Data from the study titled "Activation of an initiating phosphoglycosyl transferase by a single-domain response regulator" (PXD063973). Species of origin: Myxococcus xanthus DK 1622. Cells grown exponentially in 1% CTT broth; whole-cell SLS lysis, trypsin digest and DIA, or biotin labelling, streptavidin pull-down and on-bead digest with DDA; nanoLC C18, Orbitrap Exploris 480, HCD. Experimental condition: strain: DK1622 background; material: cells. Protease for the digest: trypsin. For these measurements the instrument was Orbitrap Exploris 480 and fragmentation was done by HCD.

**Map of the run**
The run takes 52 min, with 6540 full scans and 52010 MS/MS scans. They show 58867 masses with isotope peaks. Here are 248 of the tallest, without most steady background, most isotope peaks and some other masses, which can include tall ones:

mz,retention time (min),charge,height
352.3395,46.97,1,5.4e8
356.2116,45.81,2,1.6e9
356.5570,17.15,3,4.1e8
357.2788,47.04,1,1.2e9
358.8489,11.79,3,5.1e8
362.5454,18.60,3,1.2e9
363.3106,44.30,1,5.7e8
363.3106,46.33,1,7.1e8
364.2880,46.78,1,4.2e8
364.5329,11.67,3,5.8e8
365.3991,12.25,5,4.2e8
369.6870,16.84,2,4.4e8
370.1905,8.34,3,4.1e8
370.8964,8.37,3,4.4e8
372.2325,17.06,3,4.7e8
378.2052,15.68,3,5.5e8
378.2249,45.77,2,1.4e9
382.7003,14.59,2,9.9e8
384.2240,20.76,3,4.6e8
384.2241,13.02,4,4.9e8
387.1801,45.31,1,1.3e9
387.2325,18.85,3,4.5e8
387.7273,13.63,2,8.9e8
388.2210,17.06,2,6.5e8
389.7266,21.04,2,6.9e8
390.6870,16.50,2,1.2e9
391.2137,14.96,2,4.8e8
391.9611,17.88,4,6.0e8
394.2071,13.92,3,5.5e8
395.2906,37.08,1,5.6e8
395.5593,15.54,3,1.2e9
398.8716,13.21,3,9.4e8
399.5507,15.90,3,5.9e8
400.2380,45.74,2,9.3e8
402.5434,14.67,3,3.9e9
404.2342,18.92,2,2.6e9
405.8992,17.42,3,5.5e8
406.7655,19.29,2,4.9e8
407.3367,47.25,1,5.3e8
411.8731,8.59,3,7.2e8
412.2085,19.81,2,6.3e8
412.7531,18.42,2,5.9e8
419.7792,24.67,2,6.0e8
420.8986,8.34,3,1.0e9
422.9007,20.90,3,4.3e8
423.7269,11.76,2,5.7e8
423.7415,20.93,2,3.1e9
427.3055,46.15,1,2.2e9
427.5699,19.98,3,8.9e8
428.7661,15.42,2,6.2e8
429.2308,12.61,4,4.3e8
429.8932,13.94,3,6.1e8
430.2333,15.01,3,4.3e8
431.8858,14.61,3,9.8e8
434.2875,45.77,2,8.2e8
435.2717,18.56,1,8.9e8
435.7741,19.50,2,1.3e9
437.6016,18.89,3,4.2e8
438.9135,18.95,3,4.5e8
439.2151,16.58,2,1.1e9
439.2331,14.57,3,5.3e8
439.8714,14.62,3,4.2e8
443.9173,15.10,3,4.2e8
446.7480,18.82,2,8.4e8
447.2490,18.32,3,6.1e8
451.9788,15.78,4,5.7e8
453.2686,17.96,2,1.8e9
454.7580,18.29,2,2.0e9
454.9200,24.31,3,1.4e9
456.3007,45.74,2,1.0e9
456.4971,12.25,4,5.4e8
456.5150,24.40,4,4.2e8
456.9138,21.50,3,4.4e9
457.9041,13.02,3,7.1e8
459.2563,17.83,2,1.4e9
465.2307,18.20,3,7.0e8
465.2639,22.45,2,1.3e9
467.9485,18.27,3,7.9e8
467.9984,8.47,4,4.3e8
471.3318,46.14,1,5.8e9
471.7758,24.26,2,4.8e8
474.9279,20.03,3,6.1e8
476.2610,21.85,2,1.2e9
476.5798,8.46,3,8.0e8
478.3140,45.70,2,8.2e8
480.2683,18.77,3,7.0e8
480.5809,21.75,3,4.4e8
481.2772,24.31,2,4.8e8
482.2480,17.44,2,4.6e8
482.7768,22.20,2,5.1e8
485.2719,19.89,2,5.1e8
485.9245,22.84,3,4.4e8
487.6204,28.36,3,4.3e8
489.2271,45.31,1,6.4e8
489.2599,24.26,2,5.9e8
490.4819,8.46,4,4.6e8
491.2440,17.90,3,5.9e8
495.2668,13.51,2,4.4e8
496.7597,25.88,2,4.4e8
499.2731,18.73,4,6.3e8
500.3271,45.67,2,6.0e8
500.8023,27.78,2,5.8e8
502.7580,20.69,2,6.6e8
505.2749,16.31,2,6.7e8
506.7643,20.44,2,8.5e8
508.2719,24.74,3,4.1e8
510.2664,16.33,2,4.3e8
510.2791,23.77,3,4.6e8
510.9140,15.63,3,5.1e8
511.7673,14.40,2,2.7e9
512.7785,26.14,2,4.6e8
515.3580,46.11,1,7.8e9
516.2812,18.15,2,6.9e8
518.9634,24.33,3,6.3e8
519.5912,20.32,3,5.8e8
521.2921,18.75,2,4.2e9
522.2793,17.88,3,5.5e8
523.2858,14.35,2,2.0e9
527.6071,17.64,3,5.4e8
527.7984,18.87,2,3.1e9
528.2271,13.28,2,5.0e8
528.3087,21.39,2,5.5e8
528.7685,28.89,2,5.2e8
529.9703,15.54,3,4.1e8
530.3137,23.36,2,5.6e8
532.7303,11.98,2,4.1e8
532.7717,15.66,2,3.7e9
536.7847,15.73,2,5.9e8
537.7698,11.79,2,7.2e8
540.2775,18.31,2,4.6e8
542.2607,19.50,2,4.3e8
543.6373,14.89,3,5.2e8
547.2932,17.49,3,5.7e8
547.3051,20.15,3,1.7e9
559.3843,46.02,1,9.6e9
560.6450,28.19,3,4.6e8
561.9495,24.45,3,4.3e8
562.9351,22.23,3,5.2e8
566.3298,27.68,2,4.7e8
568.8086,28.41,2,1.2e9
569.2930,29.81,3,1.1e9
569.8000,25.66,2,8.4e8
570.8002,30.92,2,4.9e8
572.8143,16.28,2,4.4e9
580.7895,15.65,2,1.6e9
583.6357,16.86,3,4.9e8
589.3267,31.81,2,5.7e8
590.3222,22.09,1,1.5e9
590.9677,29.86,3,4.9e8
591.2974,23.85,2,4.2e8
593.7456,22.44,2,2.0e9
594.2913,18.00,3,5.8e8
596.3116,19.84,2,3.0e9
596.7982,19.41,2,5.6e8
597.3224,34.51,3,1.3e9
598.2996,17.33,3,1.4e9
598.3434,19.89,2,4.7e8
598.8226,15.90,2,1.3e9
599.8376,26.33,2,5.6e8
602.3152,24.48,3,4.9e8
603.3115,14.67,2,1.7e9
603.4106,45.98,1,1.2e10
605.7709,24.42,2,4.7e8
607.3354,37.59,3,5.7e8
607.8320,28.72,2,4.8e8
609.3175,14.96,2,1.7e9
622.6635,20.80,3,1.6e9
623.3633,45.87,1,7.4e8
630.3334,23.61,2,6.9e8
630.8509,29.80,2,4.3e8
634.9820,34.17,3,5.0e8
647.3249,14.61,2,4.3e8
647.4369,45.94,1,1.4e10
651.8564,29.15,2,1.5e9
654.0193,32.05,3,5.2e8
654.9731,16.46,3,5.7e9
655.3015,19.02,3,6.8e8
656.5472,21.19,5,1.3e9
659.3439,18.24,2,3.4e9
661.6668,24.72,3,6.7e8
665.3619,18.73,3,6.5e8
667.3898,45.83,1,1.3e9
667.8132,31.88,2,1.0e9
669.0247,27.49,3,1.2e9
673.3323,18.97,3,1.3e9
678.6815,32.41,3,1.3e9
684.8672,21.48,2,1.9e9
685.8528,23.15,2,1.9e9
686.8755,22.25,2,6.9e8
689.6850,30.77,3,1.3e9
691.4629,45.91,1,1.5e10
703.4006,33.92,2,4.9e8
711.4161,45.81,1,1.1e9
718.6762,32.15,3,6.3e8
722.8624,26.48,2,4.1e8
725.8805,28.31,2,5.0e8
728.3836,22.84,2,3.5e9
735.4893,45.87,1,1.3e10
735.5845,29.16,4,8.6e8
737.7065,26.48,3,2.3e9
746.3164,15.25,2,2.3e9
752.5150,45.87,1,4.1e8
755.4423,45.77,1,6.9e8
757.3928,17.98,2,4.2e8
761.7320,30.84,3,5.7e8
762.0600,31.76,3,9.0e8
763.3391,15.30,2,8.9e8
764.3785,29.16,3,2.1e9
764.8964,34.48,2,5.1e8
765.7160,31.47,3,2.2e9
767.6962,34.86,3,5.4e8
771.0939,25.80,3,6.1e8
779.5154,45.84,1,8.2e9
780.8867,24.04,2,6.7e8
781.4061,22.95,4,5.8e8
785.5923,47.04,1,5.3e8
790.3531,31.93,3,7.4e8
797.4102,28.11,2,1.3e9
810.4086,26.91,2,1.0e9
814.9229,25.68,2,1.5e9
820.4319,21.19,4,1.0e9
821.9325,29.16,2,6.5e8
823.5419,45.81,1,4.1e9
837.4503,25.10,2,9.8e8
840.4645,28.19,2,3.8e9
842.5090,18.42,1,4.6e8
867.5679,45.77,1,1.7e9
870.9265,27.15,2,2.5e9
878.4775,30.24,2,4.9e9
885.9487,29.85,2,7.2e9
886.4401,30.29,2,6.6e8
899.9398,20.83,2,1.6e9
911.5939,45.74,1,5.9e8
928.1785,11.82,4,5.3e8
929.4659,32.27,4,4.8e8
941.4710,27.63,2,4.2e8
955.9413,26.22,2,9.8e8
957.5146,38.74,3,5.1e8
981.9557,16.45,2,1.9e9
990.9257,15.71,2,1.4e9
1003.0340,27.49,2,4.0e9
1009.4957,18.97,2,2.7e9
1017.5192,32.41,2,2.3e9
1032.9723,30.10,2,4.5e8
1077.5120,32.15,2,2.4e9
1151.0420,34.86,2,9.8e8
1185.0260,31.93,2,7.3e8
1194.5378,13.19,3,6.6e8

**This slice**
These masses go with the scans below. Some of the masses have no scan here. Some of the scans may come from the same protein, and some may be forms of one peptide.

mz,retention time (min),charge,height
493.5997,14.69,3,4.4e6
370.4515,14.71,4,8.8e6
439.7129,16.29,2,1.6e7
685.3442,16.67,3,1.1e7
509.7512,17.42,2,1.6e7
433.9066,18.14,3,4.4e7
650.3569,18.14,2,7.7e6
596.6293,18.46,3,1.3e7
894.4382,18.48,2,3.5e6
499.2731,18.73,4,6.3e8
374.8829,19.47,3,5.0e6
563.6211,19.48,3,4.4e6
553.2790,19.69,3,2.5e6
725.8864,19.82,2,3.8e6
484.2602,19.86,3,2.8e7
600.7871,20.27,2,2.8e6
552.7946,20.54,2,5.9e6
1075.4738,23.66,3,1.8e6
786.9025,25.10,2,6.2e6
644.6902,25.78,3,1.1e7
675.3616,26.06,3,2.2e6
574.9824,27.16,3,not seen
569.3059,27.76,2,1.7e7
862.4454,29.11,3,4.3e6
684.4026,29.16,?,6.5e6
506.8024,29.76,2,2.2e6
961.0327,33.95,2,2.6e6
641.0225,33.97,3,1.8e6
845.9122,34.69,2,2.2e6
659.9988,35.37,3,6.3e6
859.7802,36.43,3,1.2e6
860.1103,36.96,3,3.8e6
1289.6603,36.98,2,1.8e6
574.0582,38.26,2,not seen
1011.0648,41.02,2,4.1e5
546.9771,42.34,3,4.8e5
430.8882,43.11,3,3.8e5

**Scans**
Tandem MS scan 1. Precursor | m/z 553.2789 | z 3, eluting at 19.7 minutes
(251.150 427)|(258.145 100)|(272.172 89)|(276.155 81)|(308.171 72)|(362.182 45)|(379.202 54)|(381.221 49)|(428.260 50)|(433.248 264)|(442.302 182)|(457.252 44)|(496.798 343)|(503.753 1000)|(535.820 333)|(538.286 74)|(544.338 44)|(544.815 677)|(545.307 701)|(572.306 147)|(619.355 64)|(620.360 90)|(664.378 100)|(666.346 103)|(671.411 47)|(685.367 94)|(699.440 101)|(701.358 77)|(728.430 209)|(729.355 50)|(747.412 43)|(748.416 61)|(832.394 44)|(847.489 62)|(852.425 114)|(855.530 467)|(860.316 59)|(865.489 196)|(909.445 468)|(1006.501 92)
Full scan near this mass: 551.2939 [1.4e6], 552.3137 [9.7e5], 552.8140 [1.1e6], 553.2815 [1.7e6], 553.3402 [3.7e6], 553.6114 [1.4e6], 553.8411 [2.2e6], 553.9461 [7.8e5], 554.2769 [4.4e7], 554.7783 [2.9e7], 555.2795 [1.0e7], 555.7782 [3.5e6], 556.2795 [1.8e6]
Matched peaks: 272.172 [y2 +PR], 428.260 [y4 +GV], 572.306 [y6 +GS], 701.358 [y7 +E], 729.355 [b6]
Suggested sequence: AVKWEDVEEGSGVPR (prob. 90%)
Another precursor seems to contribute: TPGWQYVEK (2+), giving 276.155 [y2], 538.286 [y4], 666.346 [y5], 832.394 [b7], 852.425 [y6], 909.445 [y7], 1006.501 [y8]

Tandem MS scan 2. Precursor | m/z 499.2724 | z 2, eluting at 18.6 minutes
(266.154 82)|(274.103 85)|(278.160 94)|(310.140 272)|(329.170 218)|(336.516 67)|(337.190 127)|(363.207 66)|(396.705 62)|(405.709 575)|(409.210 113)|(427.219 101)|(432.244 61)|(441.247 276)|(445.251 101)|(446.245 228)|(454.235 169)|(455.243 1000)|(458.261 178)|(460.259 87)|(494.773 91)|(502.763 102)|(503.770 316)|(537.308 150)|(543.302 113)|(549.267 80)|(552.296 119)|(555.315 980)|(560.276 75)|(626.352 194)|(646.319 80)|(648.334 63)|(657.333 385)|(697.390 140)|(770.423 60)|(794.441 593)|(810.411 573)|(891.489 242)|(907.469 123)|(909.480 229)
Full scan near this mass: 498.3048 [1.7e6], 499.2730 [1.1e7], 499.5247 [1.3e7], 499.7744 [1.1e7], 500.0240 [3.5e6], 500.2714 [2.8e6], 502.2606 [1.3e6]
Matched peaks: -
Suggested sequence: unidentified

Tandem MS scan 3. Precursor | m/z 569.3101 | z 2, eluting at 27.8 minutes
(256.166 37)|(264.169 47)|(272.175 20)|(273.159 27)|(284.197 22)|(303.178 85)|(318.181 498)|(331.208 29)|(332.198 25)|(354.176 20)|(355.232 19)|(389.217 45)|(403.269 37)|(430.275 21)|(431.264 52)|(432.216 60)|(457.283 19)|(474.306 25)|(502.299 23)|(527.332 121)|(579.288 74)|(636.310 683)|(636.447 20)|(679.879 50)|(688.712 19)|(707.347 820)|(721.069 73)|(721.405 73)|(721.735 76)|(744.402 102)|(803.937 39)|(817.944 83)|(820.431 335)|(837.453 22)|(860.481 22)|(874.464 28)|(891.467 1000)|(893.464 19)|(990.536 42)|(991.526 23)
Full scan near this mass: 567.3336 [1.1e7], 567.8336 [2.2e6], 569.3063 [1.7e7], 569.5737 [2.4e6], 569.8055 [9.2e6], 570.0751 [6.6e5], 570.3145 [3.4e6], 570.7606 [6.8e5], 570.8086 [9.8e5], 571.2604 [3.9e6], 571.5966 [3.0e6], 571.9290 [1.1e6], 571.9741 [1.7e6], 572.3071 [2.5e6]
Matched peaks: 303.178 [y3 +AGR], 432.216 [y4 +E], 579.288 [y5 +F], 636.310 [y6 +G], 707.347 [y7 +A], 354.176 [y7++], 820.431 [y8 +L], 891.467 [y9 +A], 990.536 [y10 +V], 318.181 [b3 +FVA], 431.264 [b4 +L], 502.299 [b5 +A], 403.269 [a4], 474.306 [a5], 256.166 [internal ALA], 284.197 [internal VAL], 355.232 [internal VALA], 389.217 [internal LAGF]
Suggested sequence: FVALAGFEAGR (prob. 90%)

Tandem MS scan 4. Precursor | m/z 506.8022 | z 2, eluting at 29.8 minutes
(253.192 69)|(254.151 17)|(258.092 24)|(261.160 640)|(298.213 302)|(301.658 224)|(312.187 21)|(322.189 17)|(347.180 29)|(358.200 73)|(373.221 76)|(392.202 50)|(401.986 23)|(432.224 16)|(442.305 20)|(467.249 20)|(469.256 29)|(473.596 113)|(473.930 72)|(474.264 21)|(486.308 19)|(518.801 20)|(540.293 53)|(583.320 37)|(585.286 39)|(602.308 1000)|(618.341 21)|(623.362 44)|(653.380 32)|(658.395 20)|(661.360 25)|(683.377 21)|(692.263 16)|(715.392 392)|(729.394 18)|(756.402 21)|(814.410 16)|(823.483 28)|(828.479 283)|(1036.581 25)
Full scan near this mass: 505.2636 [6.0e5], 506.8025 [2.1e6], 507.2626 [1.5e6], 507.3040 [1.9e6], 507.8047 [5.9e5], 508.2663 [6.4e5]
Matched peaks: 602.308 [y5], 301.658 [y5++], 715.392 [y6 +L], 358.200 [y6++], 828.479 [y7 +I], 298.213 [b3 +ALI], 585.286 [y5-NH3], 258.092 [internal PC(+57.02)]
Suggested sequence: ALILPC(+57.02)LGR (prob. 90%)

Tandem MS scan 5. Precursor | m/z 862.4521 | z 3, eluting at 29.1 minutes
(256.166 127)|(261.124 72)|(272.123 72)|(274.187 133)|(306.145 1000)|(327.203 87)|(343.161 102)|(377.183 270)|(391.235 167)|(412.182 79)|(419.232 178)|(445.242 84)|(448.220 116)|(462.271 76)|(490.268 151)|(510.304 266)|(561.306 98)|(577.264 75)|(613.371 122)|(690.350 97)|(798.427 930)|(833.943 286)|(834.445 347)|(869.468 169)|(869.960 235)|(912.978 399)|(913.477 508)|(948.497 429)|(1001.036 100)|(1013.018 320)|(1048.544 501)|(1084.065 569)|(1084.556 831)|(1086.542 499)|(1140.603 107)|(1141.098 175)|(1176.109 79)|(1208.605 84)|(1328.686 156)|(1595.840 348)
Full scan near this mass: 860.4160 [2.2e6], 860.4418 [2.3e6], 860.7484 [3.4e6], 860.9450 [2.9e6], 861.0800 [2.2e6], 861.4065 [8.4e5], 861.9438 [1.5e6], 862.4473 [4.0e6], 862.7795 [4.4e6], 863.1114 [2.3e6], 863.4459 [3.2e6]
Matched peaks: 274.187 [y2 +VR], 613.371 [y5 +PIE], 1086.542 [y9], 1328.686 [y12 +GGK], 1595.840 [y15 +PGL], 798.427 [y15++], 833.943 [y16++ +A], 869.468 [y17++ +A], 912.978 [y18++ +S], 948.497 [y19++ +A], 1013.018 [y20++ +E], 1048.544 [y21++ +A], 1084.065 [y22++ +A], 1140.603 [y23++ +I], 1176.109 [y24++ +A], 306.145 [b3 +AYA], 419.232 [b4 +I], 490.268 [b5 +A], 561.306 [b6 +A], 690.350 [b7 +E], 391.235 [a4], 462.271 [a5], 256.166 [internal AIA], 327.203 [internal AIAA], 343.161 [internal AAEA], 510.304 [internal PGLGGK], 834.445 [y16++ isotope], 913.477 [y18++ isotope], 1141.098 [y23++ isotope]
Suggested sequence: AYAIAAEASAAPGLGGKPMNMPIEVR (prob. 90%)

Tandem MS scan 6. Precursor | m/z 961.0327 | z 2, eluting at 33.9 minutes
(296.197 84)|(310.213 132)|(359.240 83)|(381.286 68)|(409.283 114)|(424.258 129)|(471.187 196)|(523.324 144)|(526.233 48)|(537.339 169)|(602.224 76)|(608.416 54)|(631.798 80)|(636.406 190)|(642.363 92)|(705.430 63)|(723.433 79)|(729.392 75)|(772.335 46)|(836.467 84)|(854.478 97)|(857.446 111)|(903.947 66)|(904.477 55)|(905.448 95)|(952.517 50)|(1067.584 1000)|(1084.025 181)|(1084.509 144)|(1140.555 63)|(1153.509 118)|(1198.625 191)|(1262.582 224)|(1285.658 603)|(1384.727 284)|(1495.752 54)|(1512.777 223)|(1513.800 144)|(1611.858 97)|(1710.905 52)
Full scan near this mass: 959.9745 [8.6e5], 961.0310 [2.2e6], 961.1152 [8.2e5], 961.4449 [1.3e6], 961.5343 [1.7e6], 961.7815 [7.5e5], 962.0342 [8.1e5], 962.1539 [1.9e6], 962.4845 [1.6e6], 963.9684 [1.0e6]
Matched peaks: 359.240 [y3 +IAR], 642.363 [y6 +PAD], 729.392 [y7 +S], 857.446 [y9 +GA], 1067.584 [y11 +PL], 1198.625 [y12 +M], 1285.658 [y13 +S], 1384.727 [y14 +V], 1512.777 [y15 +Q], 1611.858 [y16 +V], 1710.905 [y17 +V], 904.477 [y18++ +P], 310.213 [b3 +LPV], 409.283 [b4 +V], 537.339 [b5 +Q], 636.406 [b6 +V], 723.433 [b7 +S], 854.478 [b8 +M], 1495.752 [y15-NH3], 705.430 [b7-H2O], 836.467 [b8-H2O], 381.286 [a4], 608.416 [a6], 952.517 [p-NH3++], 296.197 [internal PVV], 424.258 [internal PVVQ], 523.324 [internal PVVQV]
Suggested sequence: LPVVQVSMPLGASPADIAR (prob. 99%)

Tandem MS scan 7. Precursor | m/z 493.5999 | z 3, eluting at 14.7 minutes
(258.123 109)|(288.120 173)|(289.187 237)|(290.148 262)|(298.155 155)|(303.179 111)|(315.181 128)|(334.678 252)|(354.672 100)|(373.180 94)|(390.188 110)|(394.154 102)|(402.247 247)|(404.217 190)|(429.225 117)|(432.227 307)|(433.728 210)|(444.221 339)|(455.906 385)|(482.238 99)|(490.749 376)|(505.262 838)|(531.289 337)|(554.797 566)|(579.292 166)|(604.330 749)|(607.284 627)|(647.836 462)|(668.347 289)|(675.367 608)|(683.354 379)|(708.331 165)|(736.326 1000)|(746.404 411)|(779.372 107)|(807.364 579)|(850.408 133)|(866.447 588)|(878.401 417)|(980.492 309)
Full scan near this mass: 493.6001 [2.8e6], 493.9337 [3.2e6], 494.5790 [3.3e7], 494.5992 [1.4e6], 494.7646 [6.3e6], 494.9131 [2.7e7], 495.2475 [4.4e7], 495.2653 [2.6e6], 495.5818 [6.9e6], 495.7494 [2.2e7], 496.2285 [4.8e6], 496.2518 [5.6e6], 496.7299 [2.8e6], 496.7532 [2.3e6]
Matched peaks: 303.179 [y3 +AGR], 402.247 [y4 +V], 531.289 [y5 +E], 668.347 [y6 +H], 334.678 [y6++], 866.447 [y8 +PT], 433.728 [y8++], 980.492 [y9 +N], 490.749 [y9++], 554.797 [y10++ +K], 647.836 [y11++ +W], 432.227 [y11+++], 683.354 [y12++ +A], 455.906 [y12+++], 482.238 [y9-NH3++], 429.225 [internal WKN]
Suggested sequence: IAWKNPTHEVAGR (prob. 99%)
Another precursor seems to contribute: TRDAYEAAVTDAAK (3+), giving 289.187 [y3], 373.180 [b3], 404.217 [y4], 444.221 [b4], 505.262 [y5], 604.330 [y6], 607.284 [b5], 675.367 [y7], 736.326 [b6], 746.404 [y8], 807.364 [b7], 878.401 [b8]

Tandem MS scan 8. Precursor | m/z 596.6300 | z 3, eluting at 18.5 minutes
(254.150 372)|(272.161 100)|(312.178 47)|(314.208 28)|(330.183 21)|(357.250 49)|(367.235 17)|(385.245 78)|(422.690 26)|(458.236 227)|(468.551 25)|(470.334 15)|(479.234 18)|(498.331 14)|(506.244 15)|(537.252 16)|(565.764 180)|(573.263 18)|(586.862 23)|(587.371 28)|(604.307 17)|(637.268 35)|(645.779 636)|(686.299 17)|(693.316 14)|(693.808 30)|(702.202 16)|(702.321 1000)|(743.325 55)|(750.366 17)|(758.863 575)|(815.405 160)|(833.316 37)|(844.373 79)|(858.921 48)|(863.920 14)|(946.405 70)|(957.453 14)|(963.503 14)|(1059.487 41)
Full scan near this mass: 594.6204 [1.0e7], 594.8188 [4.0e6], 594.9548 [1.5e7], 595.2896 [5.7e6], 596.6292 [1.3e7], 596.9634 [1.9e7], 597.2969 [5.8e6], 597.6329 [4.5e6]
Matched peaks: 458.236 [y4], 573.263 [y5 +D], 537.252 [y9++], 565.764 [y10++ +G], 645.779 [y11++ +C(+57.02)], 702.321 [y12++ +L], 758.863 [y13++ +L], 506.244 [y13+++], 815.405 [y14++ +L], 858.921 [y15++ +S], 272.161 [b3 +ASL], 385.245 [b4 +L], 498.331 [b5 +L], 637.268 [y11-NH3++], 693.316 [y12-H2O++], 693.808 [y12-NH3++], 254.150 [b3-H2O], 367.235 [b4-H2O], 357.250 [a4], 470.334 [a5], 314.208 [internal SLL]
Suggested sequence: ASLLLC(+57.02)GNTREDGPER (prob. 99%)

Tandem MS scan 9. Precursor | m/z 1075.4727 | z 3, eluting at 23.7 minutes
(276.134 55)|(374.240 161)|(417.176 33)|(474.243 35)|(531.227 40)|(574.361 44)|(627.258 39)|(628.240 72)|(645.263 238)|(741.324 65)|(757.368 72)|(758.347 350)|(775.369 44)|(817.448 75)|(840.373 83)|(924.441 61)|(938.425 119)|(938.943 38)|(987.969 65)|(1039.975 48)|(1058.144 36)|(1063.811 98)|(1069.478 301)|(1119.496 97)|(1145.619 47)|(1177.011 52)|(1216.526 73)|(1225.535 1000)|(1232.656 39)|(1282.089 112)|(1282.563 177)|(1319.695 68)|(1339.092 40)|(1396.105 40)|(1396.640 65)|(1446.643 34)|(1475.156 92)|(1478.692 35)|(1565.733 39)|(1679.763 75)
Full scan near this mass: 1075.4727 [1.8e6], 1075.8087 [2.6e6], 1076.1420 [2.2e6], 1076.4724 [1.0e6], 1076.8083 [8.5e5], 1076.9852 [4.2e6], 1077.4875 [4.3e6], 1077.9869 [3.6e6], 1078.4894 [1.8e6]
Matched peaks: 374.240 [y4], 574.361 [y6 +TV], 817.448 [y8 +NE], 1145.619 [y12], 1232.656 [y13 +S], 1319.695 [y14 +S], 938.943 [y18++], 1119.496 [y21++ +C(+57.02)SN], 1177.011 [y22++ +D], 1225.535 [y23++ +P], 1282.089 [y24++ +L], 1339.092 [y25++ +N], 1396.105 [y26++ +N], 1446.643 [y27++ +T], 1475.156 [y28++ +G], 276.134 [b2 +QF], 775.369 [b7], 417.176 [b4-NH3], 531.227 [b5-NH3], 645.263 [b6-NH3], 757.368 [b7-H2O], 758.347 [b7-NH3], 1216.526 [b11-H2O], 1069.478 [p-H2O+++]
Suggested sequence: QFGTNNLPDC(+57.02)SNMC(+57.02)HESSGSALNETVGIGK (prob. 99%)

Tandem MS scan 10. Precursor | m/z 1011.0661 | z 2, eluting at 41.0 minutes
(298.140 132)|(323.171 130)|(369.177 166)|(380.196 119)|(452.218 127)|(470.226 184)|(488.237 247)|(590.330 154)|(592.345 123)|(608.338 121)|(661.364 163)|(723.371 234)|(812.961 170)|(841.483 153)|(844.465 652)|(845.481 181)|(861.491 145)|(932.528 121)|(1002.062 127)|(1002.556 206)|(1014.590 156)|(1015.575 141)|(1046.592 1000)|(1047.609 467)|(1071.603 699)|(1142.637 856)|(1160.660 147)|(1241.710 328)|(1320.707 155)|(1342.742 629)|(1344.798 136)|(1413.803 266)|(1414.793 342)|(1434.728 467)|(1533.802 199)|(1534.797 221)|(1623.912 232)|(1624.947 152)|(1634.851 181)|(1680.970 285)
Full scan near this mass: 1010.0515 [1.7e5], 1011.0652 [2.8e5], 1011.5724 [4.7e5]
Matched peaks: 844.465 [y8], 1014.590 [y10 +GL], 1071.603 [y11 +G], 1142.637 [y12 +A], 1241.710 [y13 +V], 1342.742 [y14 +T], 1413.803 [y15 +A], 1623.912 [y17 +PI], 1680.970 [y18 +G], 608.338 [b7], 323.171 [b4-H2O], 380.196 [b5-H2O], 590.330 [b7-H2O], 661.364 [b8-H2O], 861.491 [b10-H2O], 932.528 [b11-H2O], 1002.062 [p-H2O++], 1002.556 [p-NH3++]
Suggested sequence: GPSVGPIATVAGGLPAVISAMR (prob. 90%)

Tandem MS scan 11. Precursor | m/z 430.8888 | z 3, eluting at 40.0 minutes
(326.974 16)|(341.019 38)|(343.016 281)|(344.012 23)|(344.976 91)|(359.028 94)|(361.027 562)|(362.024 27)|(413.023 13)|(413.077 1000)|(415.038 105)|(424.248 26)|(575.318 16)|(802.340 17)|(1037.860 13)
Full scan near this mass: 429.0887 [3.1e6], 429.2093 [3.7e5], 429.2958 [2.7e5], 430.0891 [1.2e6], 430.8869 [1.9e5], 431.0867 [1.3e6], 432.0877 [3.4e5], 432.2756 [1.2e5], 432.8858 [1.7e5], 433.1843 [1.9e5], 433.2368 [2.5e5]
Matched peaks: -
Suggested sequence: unidentified

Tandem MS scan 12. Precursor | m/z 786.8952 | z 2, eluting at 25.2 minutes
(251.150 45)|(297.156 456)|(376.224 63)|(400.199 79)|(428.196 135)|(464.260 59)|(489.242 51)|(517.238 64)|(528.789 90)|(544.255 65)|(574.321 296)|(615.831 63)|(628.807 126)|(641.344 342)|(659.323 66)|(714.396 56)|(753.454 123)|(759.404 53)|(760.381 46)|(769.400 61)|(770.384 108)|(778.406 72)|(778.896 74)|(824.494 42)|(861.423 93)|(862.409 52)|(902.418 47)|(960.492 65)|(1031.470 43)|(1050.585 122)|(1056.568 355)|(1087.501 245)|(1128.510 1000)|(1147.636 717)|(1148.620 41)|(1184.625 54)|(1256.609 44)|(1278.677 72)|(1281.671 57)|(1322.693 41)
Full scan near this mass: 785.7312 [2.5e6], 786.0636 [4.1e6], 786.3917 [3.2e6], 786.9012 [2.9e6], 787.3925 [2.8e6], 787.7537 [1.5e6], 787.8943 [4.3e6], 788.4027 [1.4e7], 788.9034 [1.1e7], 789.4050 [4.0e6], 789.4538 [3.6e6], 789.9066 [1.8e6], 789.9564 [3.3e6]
Matched peaks: 759.404 [y7], 1056.568 [y10 +PSL], 528.789 [y10++], 1184.625 [y12 +GA], 1281.671 [y13 +P], 641.344 [y13++], 517.238 [b6], 428.196 [b5-H2O], 489.242 [a6], 297.156 [internal APGA]
Suggested sequence: YGAPGAPSLAEDVVAR (prob. 60%); something else (prob. 40%)

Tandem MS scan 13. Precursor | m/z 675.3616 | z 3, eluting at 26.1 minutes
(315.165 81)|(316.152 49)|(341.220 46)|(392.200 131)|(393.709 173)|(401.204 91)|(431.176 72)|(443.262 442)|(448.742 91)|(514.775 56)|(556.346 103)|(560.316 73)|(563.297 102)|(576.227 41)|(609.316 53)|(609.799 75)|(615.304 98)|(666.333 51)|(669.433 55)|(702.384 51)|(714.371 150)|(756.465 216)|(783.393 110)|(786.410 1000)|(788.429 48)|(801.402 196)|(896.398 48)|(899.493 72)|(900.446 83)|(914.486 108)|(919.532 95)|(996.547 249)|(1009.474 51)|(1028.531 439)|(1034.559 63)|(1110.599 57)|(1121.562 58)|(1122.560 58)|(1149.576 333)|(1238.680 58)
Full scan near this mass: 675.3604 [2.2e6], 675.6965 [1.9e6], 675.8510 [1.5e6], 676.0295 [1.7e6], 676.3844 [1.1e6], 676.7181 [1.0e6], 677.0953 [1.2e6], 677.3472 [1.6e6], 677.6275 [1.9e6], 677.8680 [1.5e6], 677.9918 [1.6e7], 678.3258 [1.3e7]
Matched peaks: 560.316 [y5], 786.410 [y7 +PE], 393.709 [y7++], 899.493 [y8 +L], 996.547 [y9 +P], 1110.599 [y10 +N], 615.304 [b5], 714.371 [b6 +V], 801.402 [b7 +S], 401.204 [b7++], 914.486 [b8 +I], 1028.531 [b9 +N], 514.775 [b9++], 563.297 [b10++ +P], 1238.680 [b11 +L], 783.393 [b7-H2O], 392.200 [b7-H2O++], 448.742 [b8-H2O++], 315.165 [internal SIN], 341.220 [internal QIV]
Suggested sequence: RGC(+57.02)QIVSINPLPETGLNR (prob. 90%)
Another precursor seems to contribute: SIDDYSLLPQAK (2+), giving 316.152 [b3], 431.176 [b4], 443.262 [y4], 556.346 [y5], 669.433 [y6], 756.465 [y7], 1034.559 [y9], 1149.576 [y10]

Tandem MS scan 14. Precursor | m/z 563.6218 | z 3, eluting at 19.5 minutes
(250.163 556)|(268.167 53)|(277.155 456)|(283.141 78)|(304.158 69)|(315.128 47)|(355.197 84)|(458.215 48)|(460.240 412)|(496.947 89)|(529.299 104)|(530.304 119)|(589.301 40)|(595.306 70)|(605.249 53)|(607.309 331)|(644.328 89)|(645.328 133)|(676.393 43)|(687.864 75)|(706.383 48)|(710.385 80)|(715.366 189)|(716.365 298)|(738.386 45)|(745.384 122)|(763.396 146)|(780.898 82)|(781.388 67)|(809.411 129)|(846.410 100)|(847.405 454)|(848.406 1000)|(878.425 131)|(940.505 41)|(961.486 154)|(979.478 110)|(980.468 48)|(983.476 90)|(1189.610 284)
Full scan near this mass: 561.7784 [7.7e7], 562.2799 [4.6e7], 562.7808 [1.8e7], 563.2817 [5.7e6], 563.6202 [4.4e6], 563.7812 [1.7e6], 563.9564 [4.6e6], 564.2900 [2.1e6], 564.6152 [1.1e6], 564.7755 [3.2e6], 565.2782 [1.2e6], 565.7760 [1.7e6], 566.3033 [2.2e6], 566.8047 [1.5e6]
Matched peaks: 460.240 [y4], 607.309 [y5 +F], 304.158 [y5++], 706.383 [y6 +V], 763.396 [y7 +G], 878.425 [y8 +D], 979.478 [y9 +T], 1189.610 [y11 +PI], 595.306 [y11++], 687.864 [y13++ +GK], 745.384 [y14++ +D], 780.898 [y15++ +A], 809.411 [y16++ +G], 315.128 [b4], 710.385 [b8], 983.476 [b11 +TDG], 589.301 [y5-H2O]
Suggested sequence: AGADGKPITDGVFPESK (prob. 99%)

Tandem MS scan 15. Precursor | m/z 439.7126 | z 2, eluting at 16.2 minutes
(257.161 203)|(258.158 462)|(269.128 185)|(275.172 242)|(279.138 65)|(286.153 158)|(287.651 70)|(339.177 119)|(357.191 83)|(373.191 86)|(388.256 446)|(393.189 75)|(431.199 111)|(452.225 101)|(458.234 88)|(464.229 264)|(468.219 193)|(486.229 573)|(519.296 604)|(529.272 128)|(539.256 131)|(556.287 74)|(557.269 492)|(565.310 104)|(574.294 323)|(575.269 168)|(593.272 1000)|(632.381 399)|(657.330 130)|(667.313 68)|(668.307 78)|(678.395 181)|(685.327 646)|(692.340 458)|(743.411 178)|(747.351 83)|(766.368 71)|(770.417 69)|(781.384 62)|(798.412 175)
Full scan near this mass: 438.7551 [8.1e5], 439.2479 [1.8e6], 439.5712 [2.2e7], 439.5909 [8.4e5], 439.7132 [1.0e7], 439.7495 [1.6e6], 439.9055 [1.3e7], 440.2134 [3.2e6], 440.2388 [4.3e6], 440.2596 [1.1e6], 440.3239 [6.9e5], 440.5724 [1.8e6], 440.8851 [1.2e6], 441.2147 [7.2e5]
Matched peaks: 393.189 [y3 +SMR], 464.229 [y4 +A], 593.272 [y5 +E], 692.340 [y6 +V], 286.153 [b2 +WV], 486.229 [b4 +EA], 575.269 [y5-H2O], 468.219 [b4-H2O], 258.158 [a2], 431.199 [p-NH3++]
Suggested sequence: WVEASMR (prob. 95%)
Another precursor seems to contribute: ERAEAQLMLQK (3+), giving 275.172 [y2], 388.256 [y3], 519.296 [y4], 557.269 [b5], 632.381 [y5], 685.327 [b6], 798.412 [b7]

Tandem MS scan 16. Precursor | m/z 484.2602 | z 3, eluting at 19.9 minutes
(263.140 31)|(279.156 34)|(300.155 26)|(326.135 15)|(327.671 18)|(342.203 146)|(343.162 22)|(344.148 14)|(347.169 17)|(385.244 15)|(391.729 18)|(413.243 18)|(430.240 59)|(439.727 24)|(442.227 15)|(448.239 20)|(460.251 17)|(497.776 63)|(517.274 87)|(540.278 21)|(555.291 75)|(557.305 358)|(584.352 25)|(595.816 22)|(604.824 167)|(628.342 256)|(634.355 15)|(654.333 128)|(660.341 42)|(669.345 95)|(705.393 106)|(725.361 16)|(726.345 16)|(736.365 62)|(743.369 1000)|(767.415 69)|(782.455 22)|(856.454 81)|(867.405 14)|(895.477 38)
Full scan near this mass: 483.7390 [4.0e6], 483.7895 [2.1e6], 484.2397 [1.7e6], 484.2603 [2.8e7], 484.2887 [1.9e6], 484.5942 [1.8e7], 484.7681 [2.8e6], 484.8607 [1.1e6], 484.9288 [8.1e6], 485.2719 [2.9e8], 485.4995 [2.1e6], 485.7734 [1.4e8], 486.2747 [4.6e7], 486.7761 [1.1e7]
Matched peaks: 430.240 [y4], 517.274 [y5 +S], 654.333 [y6 +H], 327.671 [y6++], 767.415 [y7 +L], 895.477 [y8 +Q], 448.239 [y8++], 497.776 [y9++ +V], 555.291 [y10++ +D], 604.824 [y11++ +V], 669.345 [y12++ +E], 342.203 [b3 +IEV], 439.727 [y8-NH3++], 595.816 [y11-H2O++], 660.341 [y12-H2O++], 326.135 [internal EVD-H2O], 343.162 [internal DVQ], 344.148 [internal EVD], 442.227 [internal VDVQ]
Suggested sequence: IEVDVQLHSPSAR (prob. 99%)

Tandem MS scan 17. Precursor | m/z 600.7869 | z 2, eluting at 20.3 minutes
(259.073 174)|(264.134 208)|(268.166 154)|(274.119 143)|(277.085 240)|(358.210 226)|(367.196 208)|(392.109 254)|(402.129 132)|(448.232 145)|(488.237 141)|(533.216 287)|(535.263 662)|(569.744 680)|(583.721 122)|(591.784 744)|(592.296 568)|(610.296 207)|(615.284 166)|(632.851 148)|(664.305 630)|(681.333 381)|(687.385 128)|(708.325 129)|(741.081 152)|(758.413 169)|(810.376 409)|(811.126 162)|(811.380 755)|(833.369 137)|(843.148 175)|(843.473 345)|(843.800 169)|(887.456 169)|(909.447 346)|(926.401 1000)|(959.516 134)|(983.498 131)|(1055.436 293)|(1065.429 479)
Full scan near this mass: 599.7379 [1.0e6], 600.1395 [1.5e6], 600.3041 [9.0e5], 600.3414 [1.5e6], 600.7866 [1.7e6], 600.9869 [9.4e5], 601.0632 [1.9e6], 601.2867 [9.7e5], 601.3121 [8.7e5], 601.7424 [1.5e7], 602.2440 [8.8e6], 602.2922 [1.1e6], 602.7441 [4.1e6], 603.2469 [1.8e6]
Matched peaks: 367.196 [y3 +YGK], 610.296 [y5 +GW], 681.333 [y6 +A], 810.376 [y7 +E], 909.447 [y8 +V], 664.305 [y6-NH3], 274.119 [b2-H2O], 264.134 [a2], 591.784 [p-H2O++]
Suggested sequence: QYVEAGWYGK (prob. 99%)
Another precursor seems to contribute: M(+15.99)EDFESSWR (2+), giving 277.085 [b2], 392.109 [b3], 448.232 [y3], 535.263 [y4], 926.401 [y7], 1055.436 [y8]

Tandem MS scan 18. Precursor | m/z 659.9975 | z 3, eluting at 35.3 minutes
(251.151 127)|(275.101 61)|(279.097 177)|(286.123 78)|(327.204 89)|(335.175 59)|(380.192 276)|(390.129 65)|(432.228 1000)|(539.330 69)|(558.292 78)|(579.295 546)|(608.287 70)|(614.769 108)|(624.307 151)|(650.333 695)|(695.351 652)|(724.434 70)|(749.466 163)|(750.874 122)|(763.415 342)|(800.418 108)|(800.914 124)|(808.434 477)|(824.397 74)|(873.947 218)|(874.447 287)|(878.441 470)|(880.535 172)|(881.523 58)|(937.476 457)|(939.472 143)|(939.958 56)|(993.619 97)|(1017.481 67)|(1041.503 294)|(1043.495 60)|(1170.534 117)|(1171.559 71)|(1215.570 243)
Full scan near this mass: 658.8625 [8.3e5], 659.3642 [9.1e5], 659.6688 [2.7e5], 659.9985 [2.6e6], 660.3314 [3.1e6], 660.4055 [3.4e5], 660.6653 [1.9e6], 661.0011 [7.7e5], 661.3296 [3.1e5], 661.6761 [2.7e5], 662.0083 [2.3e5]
Matched peaks: 335.175 [y3 +GMK], 432.228 [y4 +P], 579.295 [y5 +F], 650.333 [y6 +A], 763.415 [y7 +L], 878.441 [y8 +D], 1041.503 [y9 +Y], 251.151 [b2 +IH], 380.192 [b3 +E], 624.307 [b5 +PF], 695.351 [b6 +A], 808.434 [b7 +L], 937.476 [b8 +E], 1215.570 [b10 +YD], 608.287 [b10++], 279.097 [internal YD], 286.123 [internal PGM], 558.292 [internal PFALE]
Suggested sequence: IHEPFALEYDLAFPGMK (prob. 99%)

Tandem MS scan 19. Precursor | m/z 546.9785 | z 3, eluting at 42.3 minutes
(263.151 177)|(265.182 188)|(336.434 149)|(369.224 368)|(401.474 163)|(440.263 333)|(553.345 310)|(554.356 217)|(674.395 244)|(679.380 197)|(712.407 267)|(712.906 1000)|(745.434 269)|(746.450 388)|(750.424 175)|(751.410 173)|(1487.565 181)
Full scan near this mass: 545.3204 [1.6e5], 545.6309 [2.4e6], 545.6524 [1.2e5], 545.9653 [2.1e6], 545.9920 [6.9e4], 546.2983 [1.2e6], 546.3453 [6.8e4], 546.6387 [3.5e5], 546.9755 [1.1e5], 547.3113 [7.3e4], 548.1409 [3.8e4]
Matched peaks: -
Suggested sequence: unknown

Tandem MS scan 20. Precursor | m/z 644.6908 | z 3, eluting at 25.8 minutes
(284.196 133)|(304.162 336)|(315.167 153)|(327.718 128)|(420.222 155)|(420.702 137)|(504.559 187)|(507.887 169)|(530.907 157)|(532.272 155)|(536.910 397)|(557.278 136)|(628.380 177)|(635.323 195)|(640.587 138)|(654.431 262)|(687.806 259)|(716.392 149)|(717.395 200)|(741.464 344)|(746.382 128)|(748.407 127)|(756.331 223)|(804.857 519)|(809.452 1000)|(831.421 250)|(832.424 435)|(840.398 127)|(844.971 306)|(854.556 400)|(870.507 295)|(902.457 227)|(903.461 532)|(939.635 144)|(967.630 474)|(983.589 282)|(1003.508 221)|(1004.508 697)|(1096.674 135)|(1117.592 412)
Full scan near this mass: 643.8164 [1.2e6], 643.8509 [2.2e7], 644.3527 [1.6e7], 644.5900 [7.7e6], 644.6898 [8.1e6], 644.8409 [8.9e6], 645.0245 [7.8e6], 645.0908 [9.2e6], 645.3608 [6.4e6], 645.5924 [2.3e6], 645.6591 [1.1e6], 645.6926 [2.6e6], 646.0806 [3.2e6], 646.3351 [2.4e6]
Matched peaks: 654.431 [y6], 327.718 [y6++], 870.507 [y8 +SE], 983.589 [y9 +L], 1096.674 [y10 +L], 809.452 [y15++], 844.971 [y16++ +A], 315.167 [b4]
Suggested sequence: GSVAPASEHLLSEPVIVAR (prob. 90%)
Another precursor seems to contribute: AVLTADAIIDER (2+), giving 284.196 [b3], 304.162 [y2], 532.272 [y4], 716.392 [y6], 831.421 [y7], 902.457 [y8], 1003.508 [y9]

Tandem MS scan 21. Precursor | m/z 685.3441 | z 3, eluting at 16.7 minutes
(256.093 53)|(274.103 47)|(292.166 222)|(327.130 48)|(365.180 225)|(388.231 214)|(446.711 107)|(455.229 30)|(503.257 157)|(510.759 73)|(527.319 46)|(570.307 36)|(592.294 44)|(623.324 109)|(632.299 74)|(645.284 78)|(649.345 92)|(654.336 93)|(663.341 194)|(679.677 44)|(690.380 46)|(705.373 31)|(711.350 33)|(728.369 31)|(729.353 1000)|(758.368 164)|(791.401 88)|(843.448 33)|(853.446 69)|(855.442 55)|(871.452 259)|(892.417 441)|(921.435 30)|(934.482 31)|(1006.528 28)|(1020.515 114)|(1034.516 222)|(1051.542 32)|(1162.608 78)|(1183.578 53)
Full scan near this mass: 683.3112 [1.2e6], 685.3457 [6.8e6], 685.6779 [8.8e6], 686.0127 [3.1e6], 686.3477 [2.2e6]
Matched peaks: -
Suggested sequence: unassigned
Seems to contain ions of: ADSAKGDIIYKYPENNVR (3+), giving 274.103 [b3], 388.231 [y3], 645.284 [b7], 728.369 [y6], 758.368 [b8], 871.452 [b9], 1034.516 [b10], 1162.608 [b11]

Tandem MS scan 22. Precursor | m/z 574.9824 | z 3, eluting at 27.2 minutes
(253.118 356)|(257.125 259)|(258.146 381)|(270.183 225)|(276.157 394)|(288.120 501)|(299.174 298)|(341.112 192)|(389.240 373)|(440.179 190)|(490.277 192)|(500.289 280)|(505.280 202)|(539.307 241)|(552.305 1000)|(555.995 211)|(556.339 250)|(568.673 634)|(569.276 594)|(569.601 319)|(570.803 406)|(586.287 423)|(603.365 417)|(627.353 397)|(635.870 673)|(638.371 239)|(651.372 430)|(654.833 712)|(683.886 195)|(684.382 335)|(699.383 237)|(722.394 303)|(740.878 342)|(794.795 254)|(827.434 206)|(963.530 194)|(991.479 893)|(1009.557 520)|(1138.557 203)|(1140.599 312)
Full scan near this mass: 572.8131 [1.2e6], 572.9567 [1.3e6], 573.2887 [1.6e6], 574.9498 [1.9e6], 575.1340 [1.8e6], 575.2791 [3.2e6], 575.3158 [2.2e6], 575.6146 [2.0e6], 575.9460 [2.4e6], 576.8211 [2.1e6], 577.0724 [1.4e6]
Matched peaks: 539.307 [y4], 638.371 [y5 +V], 1009.557 [y10], 505.280 [y10++], 1140.599 [y11 +M], 570.803 [y11++], 683.886 [y13++ +LL]
Suggested sequence: AQ(+0.98)GVLLMGSGGIVHNLR (prob. 70%); AQGVLLMGSGGIVHNLR via the M+1 peak (prob. 20%)
The extra dalton could be deamidation or an isotope peak.

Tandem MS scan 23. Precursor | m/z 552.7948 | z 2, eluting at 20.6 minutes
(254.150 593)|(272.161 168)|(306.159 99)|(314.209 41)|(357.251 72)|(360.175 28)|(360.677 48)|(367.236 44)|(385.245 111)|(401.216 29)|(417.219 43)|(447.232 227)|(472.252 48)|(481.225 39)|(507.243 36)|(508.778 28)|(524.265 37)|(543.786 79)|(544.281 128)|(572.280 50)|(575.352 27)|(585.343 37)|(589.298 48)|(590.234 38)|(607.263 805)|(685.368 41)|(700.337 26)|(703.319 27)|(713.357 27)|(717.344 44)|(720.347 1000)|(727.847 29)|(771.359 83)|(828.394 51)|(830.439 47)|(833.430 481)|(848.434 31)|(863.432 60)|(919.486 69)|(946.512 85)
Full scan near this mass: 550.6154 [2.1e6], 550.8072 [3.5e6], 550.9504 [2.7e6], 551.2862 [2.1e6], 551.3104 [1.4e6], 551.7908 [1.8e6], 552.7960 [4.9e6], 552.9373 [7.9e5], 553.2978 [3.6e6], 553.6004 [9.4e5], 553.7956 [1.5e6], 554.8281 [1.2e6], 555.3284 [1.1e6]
Against scan 8, the neutral mass is about 683.29 Da lighter. The peaks in common include scan 8's b3 and b4. Shifted by that mass, divided by the ion's charge: scan 8's y12++ to 360.677 (y6++ here), y13++ to 417.219 (y7++ here).
Matched peaks: 447.232 [y4], 607.263 [y5 +C(+57.02)], 720.347 [y6 +L], 360.677 [y6++], 833.430 [y7 +L], 417.219 [y7++], 946.512 [y8 +L], 272.161 [b3 +ASL], 385.245 [b4 +L], 590.234 [y5-NH3], 703.319 [y6-NH3], 254.150 [b3-H2O], 367.236 [b4-H2O], 357.251 [a4], 543.786 [p-H2O++], 544.281 [p-NH3++], 314.209 [internal SLL]
Suggested sequence: ASLLLC(+57.02)GNTR (prob. 99%)

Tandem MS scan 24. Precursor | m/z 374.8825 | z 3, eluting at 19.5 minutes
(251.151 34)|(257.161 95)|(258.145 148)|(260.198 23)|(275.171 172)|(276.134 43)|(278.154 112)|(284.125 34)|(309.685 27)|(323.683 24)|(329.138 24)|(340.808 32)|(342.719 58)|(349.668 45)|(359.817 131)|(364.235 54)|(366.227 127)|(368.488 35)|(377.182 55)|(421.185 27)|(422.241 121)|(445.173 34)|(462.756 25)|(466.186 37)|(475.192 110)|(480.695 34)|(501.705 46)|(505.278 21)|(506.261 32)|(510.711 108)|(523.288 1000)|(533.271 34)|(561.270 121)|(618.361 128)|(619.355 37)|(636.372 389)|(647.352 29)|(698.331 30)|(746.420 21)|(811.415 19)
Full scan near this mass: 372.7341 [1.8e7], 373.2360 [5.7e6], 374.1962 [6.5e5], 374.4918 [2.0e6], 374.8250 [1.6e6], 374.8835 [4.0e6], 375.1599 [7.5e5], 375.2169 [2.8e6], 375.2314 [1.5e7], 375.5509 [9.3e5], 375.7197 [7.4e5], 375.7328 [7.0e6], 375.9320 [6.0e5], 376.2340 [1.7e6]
Matched peaks: 278.154 [y2 +MK], 561.270 [y5 +PAD], 698.331 [y6 +H], 349.668 [y6++], 811.415 [y7 +L], 462.756 [y8++ +L]
Suggested sequence: VVLLHPADMK (prob. 90%)

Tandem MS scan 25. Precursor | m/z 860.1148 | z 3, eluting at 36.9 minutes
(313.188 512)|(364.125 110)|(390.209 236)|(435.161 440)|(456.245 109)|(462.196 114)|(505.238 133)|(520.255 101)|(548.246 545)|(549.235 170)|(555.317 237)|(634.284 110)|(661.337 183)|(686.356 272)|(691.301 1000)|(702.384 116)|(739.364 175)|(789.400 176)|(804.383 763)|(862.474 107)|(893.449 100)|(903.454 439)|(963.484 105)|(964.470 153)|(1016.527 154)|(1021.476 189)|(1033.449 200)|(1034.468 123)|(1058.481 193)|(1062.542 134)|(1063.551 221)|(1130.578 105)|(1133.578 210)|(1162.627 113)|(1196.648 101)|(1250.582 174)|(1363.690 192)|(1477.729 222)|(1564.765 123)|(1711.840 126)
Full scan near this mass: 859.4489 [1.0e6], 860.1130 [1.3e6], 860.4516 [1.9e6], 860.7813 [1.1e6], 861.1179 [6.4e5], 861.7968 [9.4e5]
Matched peaks: 390.209 [y4], 505.238 [y5 +N(+0.98)], 634.284 [y6 +E], 691.301 [y7 +G], 804.383 [y8 +L], 903.454 [y9 +V], 1016.527 [y10 +L], 1130.578 [y11 +N], 1477.729 [y14 +PSY], 739.364 [y14++], 1564.765 [y15 +S], 1711.840 [y16 +F], 1133.578 [y22++], 313.188 [b3 +NVV], 456.245 [internal PGTSL], 462.196 [internal PSYN], 555.317 [internal PGTSLV]
Suggested sequence: NVVPGTSLVFSPSYNLVLGEN(+0.98)GTGR (prob. 90%)

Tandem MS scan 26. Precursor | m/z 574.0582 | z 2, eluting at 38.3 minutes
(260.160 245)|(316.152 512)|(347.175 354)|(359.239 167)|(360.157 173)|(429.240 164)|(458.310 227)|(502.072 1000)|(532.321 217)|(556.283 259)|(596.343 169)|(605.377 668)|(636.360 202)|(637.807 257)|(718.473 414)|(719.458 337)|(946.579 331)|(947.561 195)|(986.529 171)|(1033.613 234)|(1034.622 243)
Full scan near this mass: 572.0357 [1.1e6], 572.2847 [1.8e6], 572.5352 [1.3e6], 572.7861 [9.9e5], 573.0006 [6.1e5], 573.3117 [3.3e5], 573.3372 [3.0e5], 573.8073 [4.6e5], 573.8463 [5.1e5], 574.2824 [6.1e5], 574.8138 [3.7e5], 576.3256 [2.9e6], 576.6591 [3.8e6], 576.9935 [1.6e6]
Matched peaks: -
Suggested sequence: unassigned
Seems to contain ions of: LSDLLFVLAR (2+), giving 316.152 [b3], 359.239 [y3], 458.310 [y4], 605.377 [y5], 946.579 [y8]

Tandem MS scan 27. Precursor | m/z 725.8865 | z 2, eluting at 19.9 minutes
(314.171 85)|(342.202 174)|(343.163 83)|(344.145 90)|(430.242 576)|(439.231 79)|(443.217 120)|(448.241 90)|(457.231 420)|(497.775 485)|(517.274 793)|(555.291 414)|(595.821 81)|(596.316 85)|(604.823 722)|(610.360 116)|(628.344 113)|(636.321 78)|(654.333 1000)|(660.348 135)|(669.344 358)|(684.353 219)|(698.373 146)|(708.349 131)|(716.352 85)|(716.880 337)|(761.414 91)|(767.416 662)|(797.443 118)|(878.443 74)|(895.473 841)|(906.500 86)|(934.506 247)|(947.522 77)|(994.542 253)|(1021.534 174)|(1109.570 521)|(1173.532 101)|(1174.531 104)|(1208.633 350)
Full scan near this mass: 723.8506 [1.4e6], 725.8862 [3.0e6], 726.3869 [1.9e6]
Same neutral mass as scan 16, at another charge and at about the same time. Recurring here: that scan's y6, y7, y8, y8++, y9++, y10++, y11++ and y12++.
Matched peaks: 430.242 [y4], 517.274 [y5 +S], 654.333 [y6 +H], 767.416 [y7 +L], 895.473 [y8 +Q], 448.241 [y8++], 994.542 [y9 +V], 497.775 [y9++], 1109.570 [y10 +D], 555.291 [y10++], 1208.633 [y11 +V], 604.823 [y11++], 669.344 [y12++ +E], 342.202 [b3 +IEV], 457.231 [b4 +D], 684.353 [b6 +VQ], 797.443 [b7 +L], 934.506 [b8 +H], 1021.534 [b9 +S], 636.321 [y6-H2O], 878.443 [y8-NH3], 439.231 [y8-H2O++], 595.821 [y11-H2O++], 596.316 [y11-NH3++], 906.500 [a8], 716.880 [p-H2O++], 314.171 [internal VDV], 343.163 [internal DVQ], 344.145 [internal EVD], 443.217 [internal EVDV]
Suggested sequence: IEVDVQLHSPSAR (prob. 99%)

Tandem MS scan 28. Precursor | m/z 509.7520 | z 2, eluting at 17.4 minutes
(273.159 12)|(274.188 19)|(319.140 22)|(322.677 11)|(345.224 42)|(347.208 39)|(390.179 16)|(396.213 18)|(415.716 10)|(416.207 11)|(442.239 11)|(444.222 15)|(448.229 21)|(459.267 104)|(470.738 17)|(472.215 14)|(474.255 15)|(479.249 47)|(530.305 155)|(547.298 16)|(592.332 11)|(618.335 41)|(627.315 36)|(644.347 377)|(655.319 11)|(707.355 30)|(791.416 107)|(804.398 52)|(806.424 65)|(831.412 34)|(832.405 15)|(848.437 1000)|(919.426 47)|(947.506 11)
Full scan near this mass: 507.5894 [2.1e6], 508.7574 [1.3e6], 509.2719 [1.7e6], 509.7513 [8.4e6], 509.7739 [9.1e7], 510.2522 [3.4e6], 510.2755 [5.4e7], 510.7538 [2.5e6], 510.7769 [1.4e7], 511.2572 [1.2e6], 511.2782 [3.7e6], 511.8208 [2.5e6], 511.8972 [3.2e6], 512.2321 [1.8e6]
Matched peaks: 448.229 [y3 +WSR], 547.298 [y4 +V], 618.335 [y5 +A], 804.398 [y7 +GE], 919.426 [y8 +D]
Suggested sequence: VDGEAVWSR (prob. 90%)
Another precursor seems to contribute: AVGFNANAVR (2+), giving 274.188 [y2], 345.224 [y3], 459.267 [y4], 530.305 [y5], 644.347 [y6], 791.416 [y7], 848.437 [y8], 947.506 [y9]

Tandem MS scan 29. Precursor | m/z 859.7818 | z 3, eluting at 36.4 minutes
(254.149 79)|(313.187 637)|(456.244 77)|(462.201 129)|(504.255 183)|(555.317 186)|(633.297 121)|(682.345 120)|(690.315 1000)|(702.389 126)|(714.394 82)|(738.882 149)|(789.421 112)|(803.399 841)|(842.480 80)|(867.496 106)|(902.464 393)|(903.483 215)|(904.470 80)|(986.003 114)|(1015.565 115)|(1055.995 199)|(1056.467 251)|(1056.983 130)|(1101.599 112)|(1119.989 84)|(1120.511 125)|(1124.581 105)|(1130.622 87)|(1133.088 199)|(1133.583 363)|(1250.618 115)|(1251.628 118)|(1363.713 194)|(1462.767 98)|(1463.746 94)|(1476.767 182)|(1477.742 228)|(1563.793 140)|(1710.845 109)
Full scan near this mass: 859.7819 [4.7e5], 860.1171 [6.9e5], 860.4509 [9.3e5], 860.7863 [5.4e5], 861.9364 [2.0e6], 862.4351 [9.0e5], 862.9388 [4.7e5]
Relative to scan 25, this peptide measures about 1.00 Da lighter. Recurring here: scan 25's b3. Shifted by that mass, divided by the ion's charge: that scan's y6 to 633.297, y7 to 690.315, y8 to 803.399, y9 to 902.464, y14++ to 738.882.
Matched peaks: 504.255 [y5], 633.297 [y6 +E], 690.315 [y7 +G], 803.399 [y8 +L], 902.464 [y9 +V], 1015.565 [y10 +L], 1476.767 [y14], 738.882 [y14++], 1563.793 [y15 +S], 1710.845 [y16 +F], 1133.088 [y22++], 313.187 [b3 +NVV], 867.496 [b9], 1101.599 [b11 +FS], 1124.581 [y22-NH3++], 254.149 [internal VPG], 456.244 [internal PGTSL], 462.201 [internal PSYN], 555.317 [internal PGTSLV], 1133.583 [y22++ isotope]
Suggested sequence: NVVPGTSLVFSPSYNLVLGENGTGR (prob. 90%)

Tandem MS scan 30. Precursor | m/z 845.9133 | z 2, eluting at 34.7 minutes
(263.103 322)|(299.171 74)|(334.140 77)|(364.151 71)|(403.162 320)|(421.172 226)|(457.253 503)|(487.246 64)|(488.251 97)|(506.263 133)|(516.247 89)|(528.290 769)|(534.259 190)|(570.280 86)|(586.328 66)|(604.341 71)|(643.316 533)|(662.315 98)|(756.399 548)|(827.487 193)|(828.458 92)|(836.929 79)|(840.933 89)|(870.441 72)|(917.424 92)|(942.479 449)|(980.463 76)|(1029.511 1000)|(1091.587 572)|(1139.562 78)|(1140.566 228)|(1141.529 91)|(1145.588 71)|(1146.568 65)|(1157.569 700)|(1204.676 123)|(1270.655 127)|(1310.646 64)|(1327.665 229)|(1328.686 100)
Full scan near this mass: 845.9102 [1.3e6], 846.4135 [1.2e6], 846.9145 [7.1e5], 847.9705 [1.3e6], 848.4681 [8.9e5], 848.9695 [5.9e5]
Matched peaks: 457.253 [y4], 528.290 [y5 +A], 643.316 [y6 +D], 756.399 [y7 +L], 942.479 [y8 +W], 1029.511 [y9 +S], 1157.569 [y10 +Q], 1270.655 [y11 +L], 1327.665 [y12 +G], 263.103 [b2 +DF], 364.151 [b3 +T], 421.172 [b4 +G], 534.259 [b5 +L], 662.315 [b6 +Q], 1139.562 [y10-H2O], 570.280 [y10-H2O++], 1310.646 [y12-NH3], 403.162 [b4-H2O], 516.247 [b5-H2O], 917.424 [b8-H2O], 506.263 [a5], 299.171 [internal GLQ]
Suggested sequence: DFTGLQSWLDAPNAR (prob. 99%)

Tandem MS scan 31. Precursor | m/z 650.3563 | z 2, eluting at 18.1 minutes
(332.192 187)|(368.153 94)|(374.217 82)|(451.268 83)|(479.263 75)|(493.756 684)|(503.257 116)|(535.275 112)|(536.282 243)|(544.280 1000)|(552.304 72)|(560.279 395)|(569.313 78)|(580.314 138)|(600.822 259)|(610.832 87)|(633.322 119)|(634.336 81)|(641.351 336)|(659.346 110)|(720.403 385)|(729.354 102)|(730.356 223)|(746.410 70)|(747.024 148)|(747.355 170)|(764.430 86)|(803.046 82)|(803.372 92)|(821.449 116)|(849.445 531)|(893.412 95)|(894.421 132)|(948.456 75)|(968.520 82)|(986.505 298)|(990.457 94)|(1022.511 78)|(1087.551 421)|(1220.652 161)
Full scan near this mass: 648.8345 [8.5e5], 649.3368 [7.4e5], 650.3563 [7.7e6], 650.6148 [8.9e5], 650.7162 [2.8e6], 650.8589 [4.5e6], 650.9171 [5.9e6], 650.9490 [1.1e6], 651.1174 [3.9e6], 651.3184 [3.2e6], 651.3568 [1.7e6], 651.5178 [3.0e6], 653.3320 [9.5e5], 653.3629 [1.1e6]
Matched peaks: 332.192 [y3 +GQK], 479.263 [y4 +F], 536.282 [y5 +G], 720.403 [y7 +AL], 849.445 [y8 +E], 986.505 [y9 +H], 493.756 [y9++], 1087.551 [y10 +T], 544.280 [y10++], 600.822 [y11++ +L], 451.268 [b4], 580.314 [b5 +E], 764.430 [b7 +AL], 821.449 [b8 +G], 968.520 [b9 +F], 535.275 [y10-H2O++], 641.351 [p-H2O++]
Suggested sequence: VLTHEALGFGQK (prob. 99%)

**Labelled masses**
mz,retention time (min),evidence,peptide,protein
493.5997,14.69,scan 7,IAWKNPTHEVAGR,Uncharacterized protein (Q1CZ44)
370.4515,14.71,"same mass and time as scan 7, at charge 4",IAWKNPTHEVAGR,Uncharacterized protein (Q1CZ44)
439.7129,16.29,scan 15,WVEASMR,Uncharacterized protein (Q1CZ44)
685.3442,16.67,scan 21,no label,-
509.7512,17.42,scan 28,VDGEAVWSR,Uncharacterized protein (Q1CZ44)
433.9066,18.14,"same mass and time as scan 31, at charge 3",VLTHEALGFGQK,Uncharacterized protein (Q1CZ44)
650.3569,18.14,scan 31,VLTHEALGFGQK,Uncharacterized protein (Q1CZ44)
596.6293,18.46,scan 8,ASLLLC(+57.02)GNTREDGPER,Uncharacterized protein (Q1CZ44)
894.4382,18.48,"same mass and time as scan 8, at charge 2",ASLLLC(+57.02)GNTREDGPER,Uncharacterized protein (Q1CZ44)
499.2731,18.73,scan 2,no label,-
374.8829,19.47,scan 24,VVLLHPADMK,Oxidoreductase alpha (Molybdopterin) subunit (Q1D4A9)
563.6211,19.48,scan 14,AGADGKPITDGVFPESK,DGPF domain protein (Q1D1B5)
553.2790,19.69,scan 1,AVKWEDVEEGSGVPR,Oxidoreductase alpha (Molybdopterin) subunit (Q1D4A9)
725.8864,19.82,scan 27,IEVDVQLHSPSAR,Uncharacterized protein (Q1CZ44)
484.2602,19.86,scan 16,IEVDVQLHSPSAR,Uncharacterized protein (Q1CZ44)
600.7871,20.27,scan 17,QYVEAGWYGK,mmgB
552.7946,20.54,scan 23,ASLLLC(+57.02)GNTR,Uncharacterized protein (Q1CZ44)
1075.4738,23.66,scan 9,QFGTNNLPDC(+57.02)SNMC(+57.02)HESSGSALNETVGIGK,Oxidoreductase alpha (Molybdopterin) subunit (Q1D4A9)
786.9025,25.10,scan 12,YGAPGAPSLAEDVVAR (uncertain),"Dioxygenase (Q1D008), if the peptide is right"
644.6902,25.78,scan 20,GSVAPASEHLLSEPVIVAR,Oxidoreductase alpha (Molybdopterin) subunit (Q1D4A9)
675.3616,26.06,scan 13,RGC(+57.02)QIVSINPLPETGLNR,Oxidoreductase alpha (Molybdopterin) subunit (Q1D4A9)
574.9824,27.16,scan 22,AQ(+0.98)GVLLMGSGGIVHNLR (uncertain),Dioxygenase (Q1D008)
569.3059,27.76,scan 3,FVALAGFEAGR,Uncharacterized protein (Q1CZ44)
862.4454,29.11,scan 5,AYAIAAEASAAPGLGGKPMNMPIEVR,DGPF domain protein (Q1D1B5)
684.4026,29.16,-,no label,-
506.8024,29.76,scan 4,ALILPC(+57.02)LGR,Oxidoreductase alpha (Molybdopterin) subunit (Q1D4A9)
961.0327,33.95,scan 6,LPVVQVSMPLGASPADIAR,Dioxygenase (Q1D008)
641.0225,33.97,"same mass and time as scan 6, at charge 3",LPVVQVSMPLGASPADIAR,Dioxygenase (Q1D008)
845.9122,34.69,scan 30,DFTGLQSWLDAPNAR,Dioxygenase (Q1D008)
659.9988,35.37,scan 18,IHEPFALEYDLAFPGMK,Uncharacterized protein (Q1CZ44)
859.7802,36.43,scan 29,NVVPGTSLVFSPSYNLVLGENGTGR,Uncharacterized protein (Q1CZ44)
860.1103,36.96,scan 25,NVVPGTSLVFSPSYNLVLGEN(+0.98)GTGR,Uncharacterized protein (Q1CZ44)
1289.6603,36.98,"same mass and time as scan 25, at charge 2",NVVPGTSLVFSPSYNLVLGEN(+0.98)GTGR,Uncharacterized protein (Q1CZ44)
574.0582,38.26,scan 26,no label,-
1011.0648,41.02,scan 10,GPSVGPIATVAGGLPAVISAMR,Oxidoreductase alpha (Molybdopterin) subunit (Q1D4A9)
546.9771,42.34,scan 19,no label,-
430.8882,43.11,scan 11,no label,-

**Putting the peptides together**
- Scans 1, 4, 9, 10, 13, 20 and 24: 7 peptides of Oxidoreductase alpha (Molybdopterin) subunit (MXAN_4341, Q1D4A9). These scans cover residues 34-55, 201-230, 268-285, 358-372, 531-539, 566-584 and 698-707 of its 792 residues.
- Scans 3, 7, 8, 15, 16, 18, 23, 25, 27, 28, 29 and 31: 10 peptides of Uncharacterized protein (MXAN_6198, Q1CZ44). These scans cover residues 54-78, 97-113, 155-167, 181-189, 302-312, 345-356, 385-391 and 421-449 of its 471 residues.
- Scans 5 and 14: 2 peptides of DGPF domain protein (MXAN_5411, Q1D1B5). These scans cover residues 56-72 and 89-114 of its 125 residues.
- Scans 6, 22 and 30: 3 peptides of Dioxygenase (MXAN_5878, Q1D008). These scans cover residues 157-175, 185-201 and 231-245 of its 291 residues. Scan 12 may belong here too.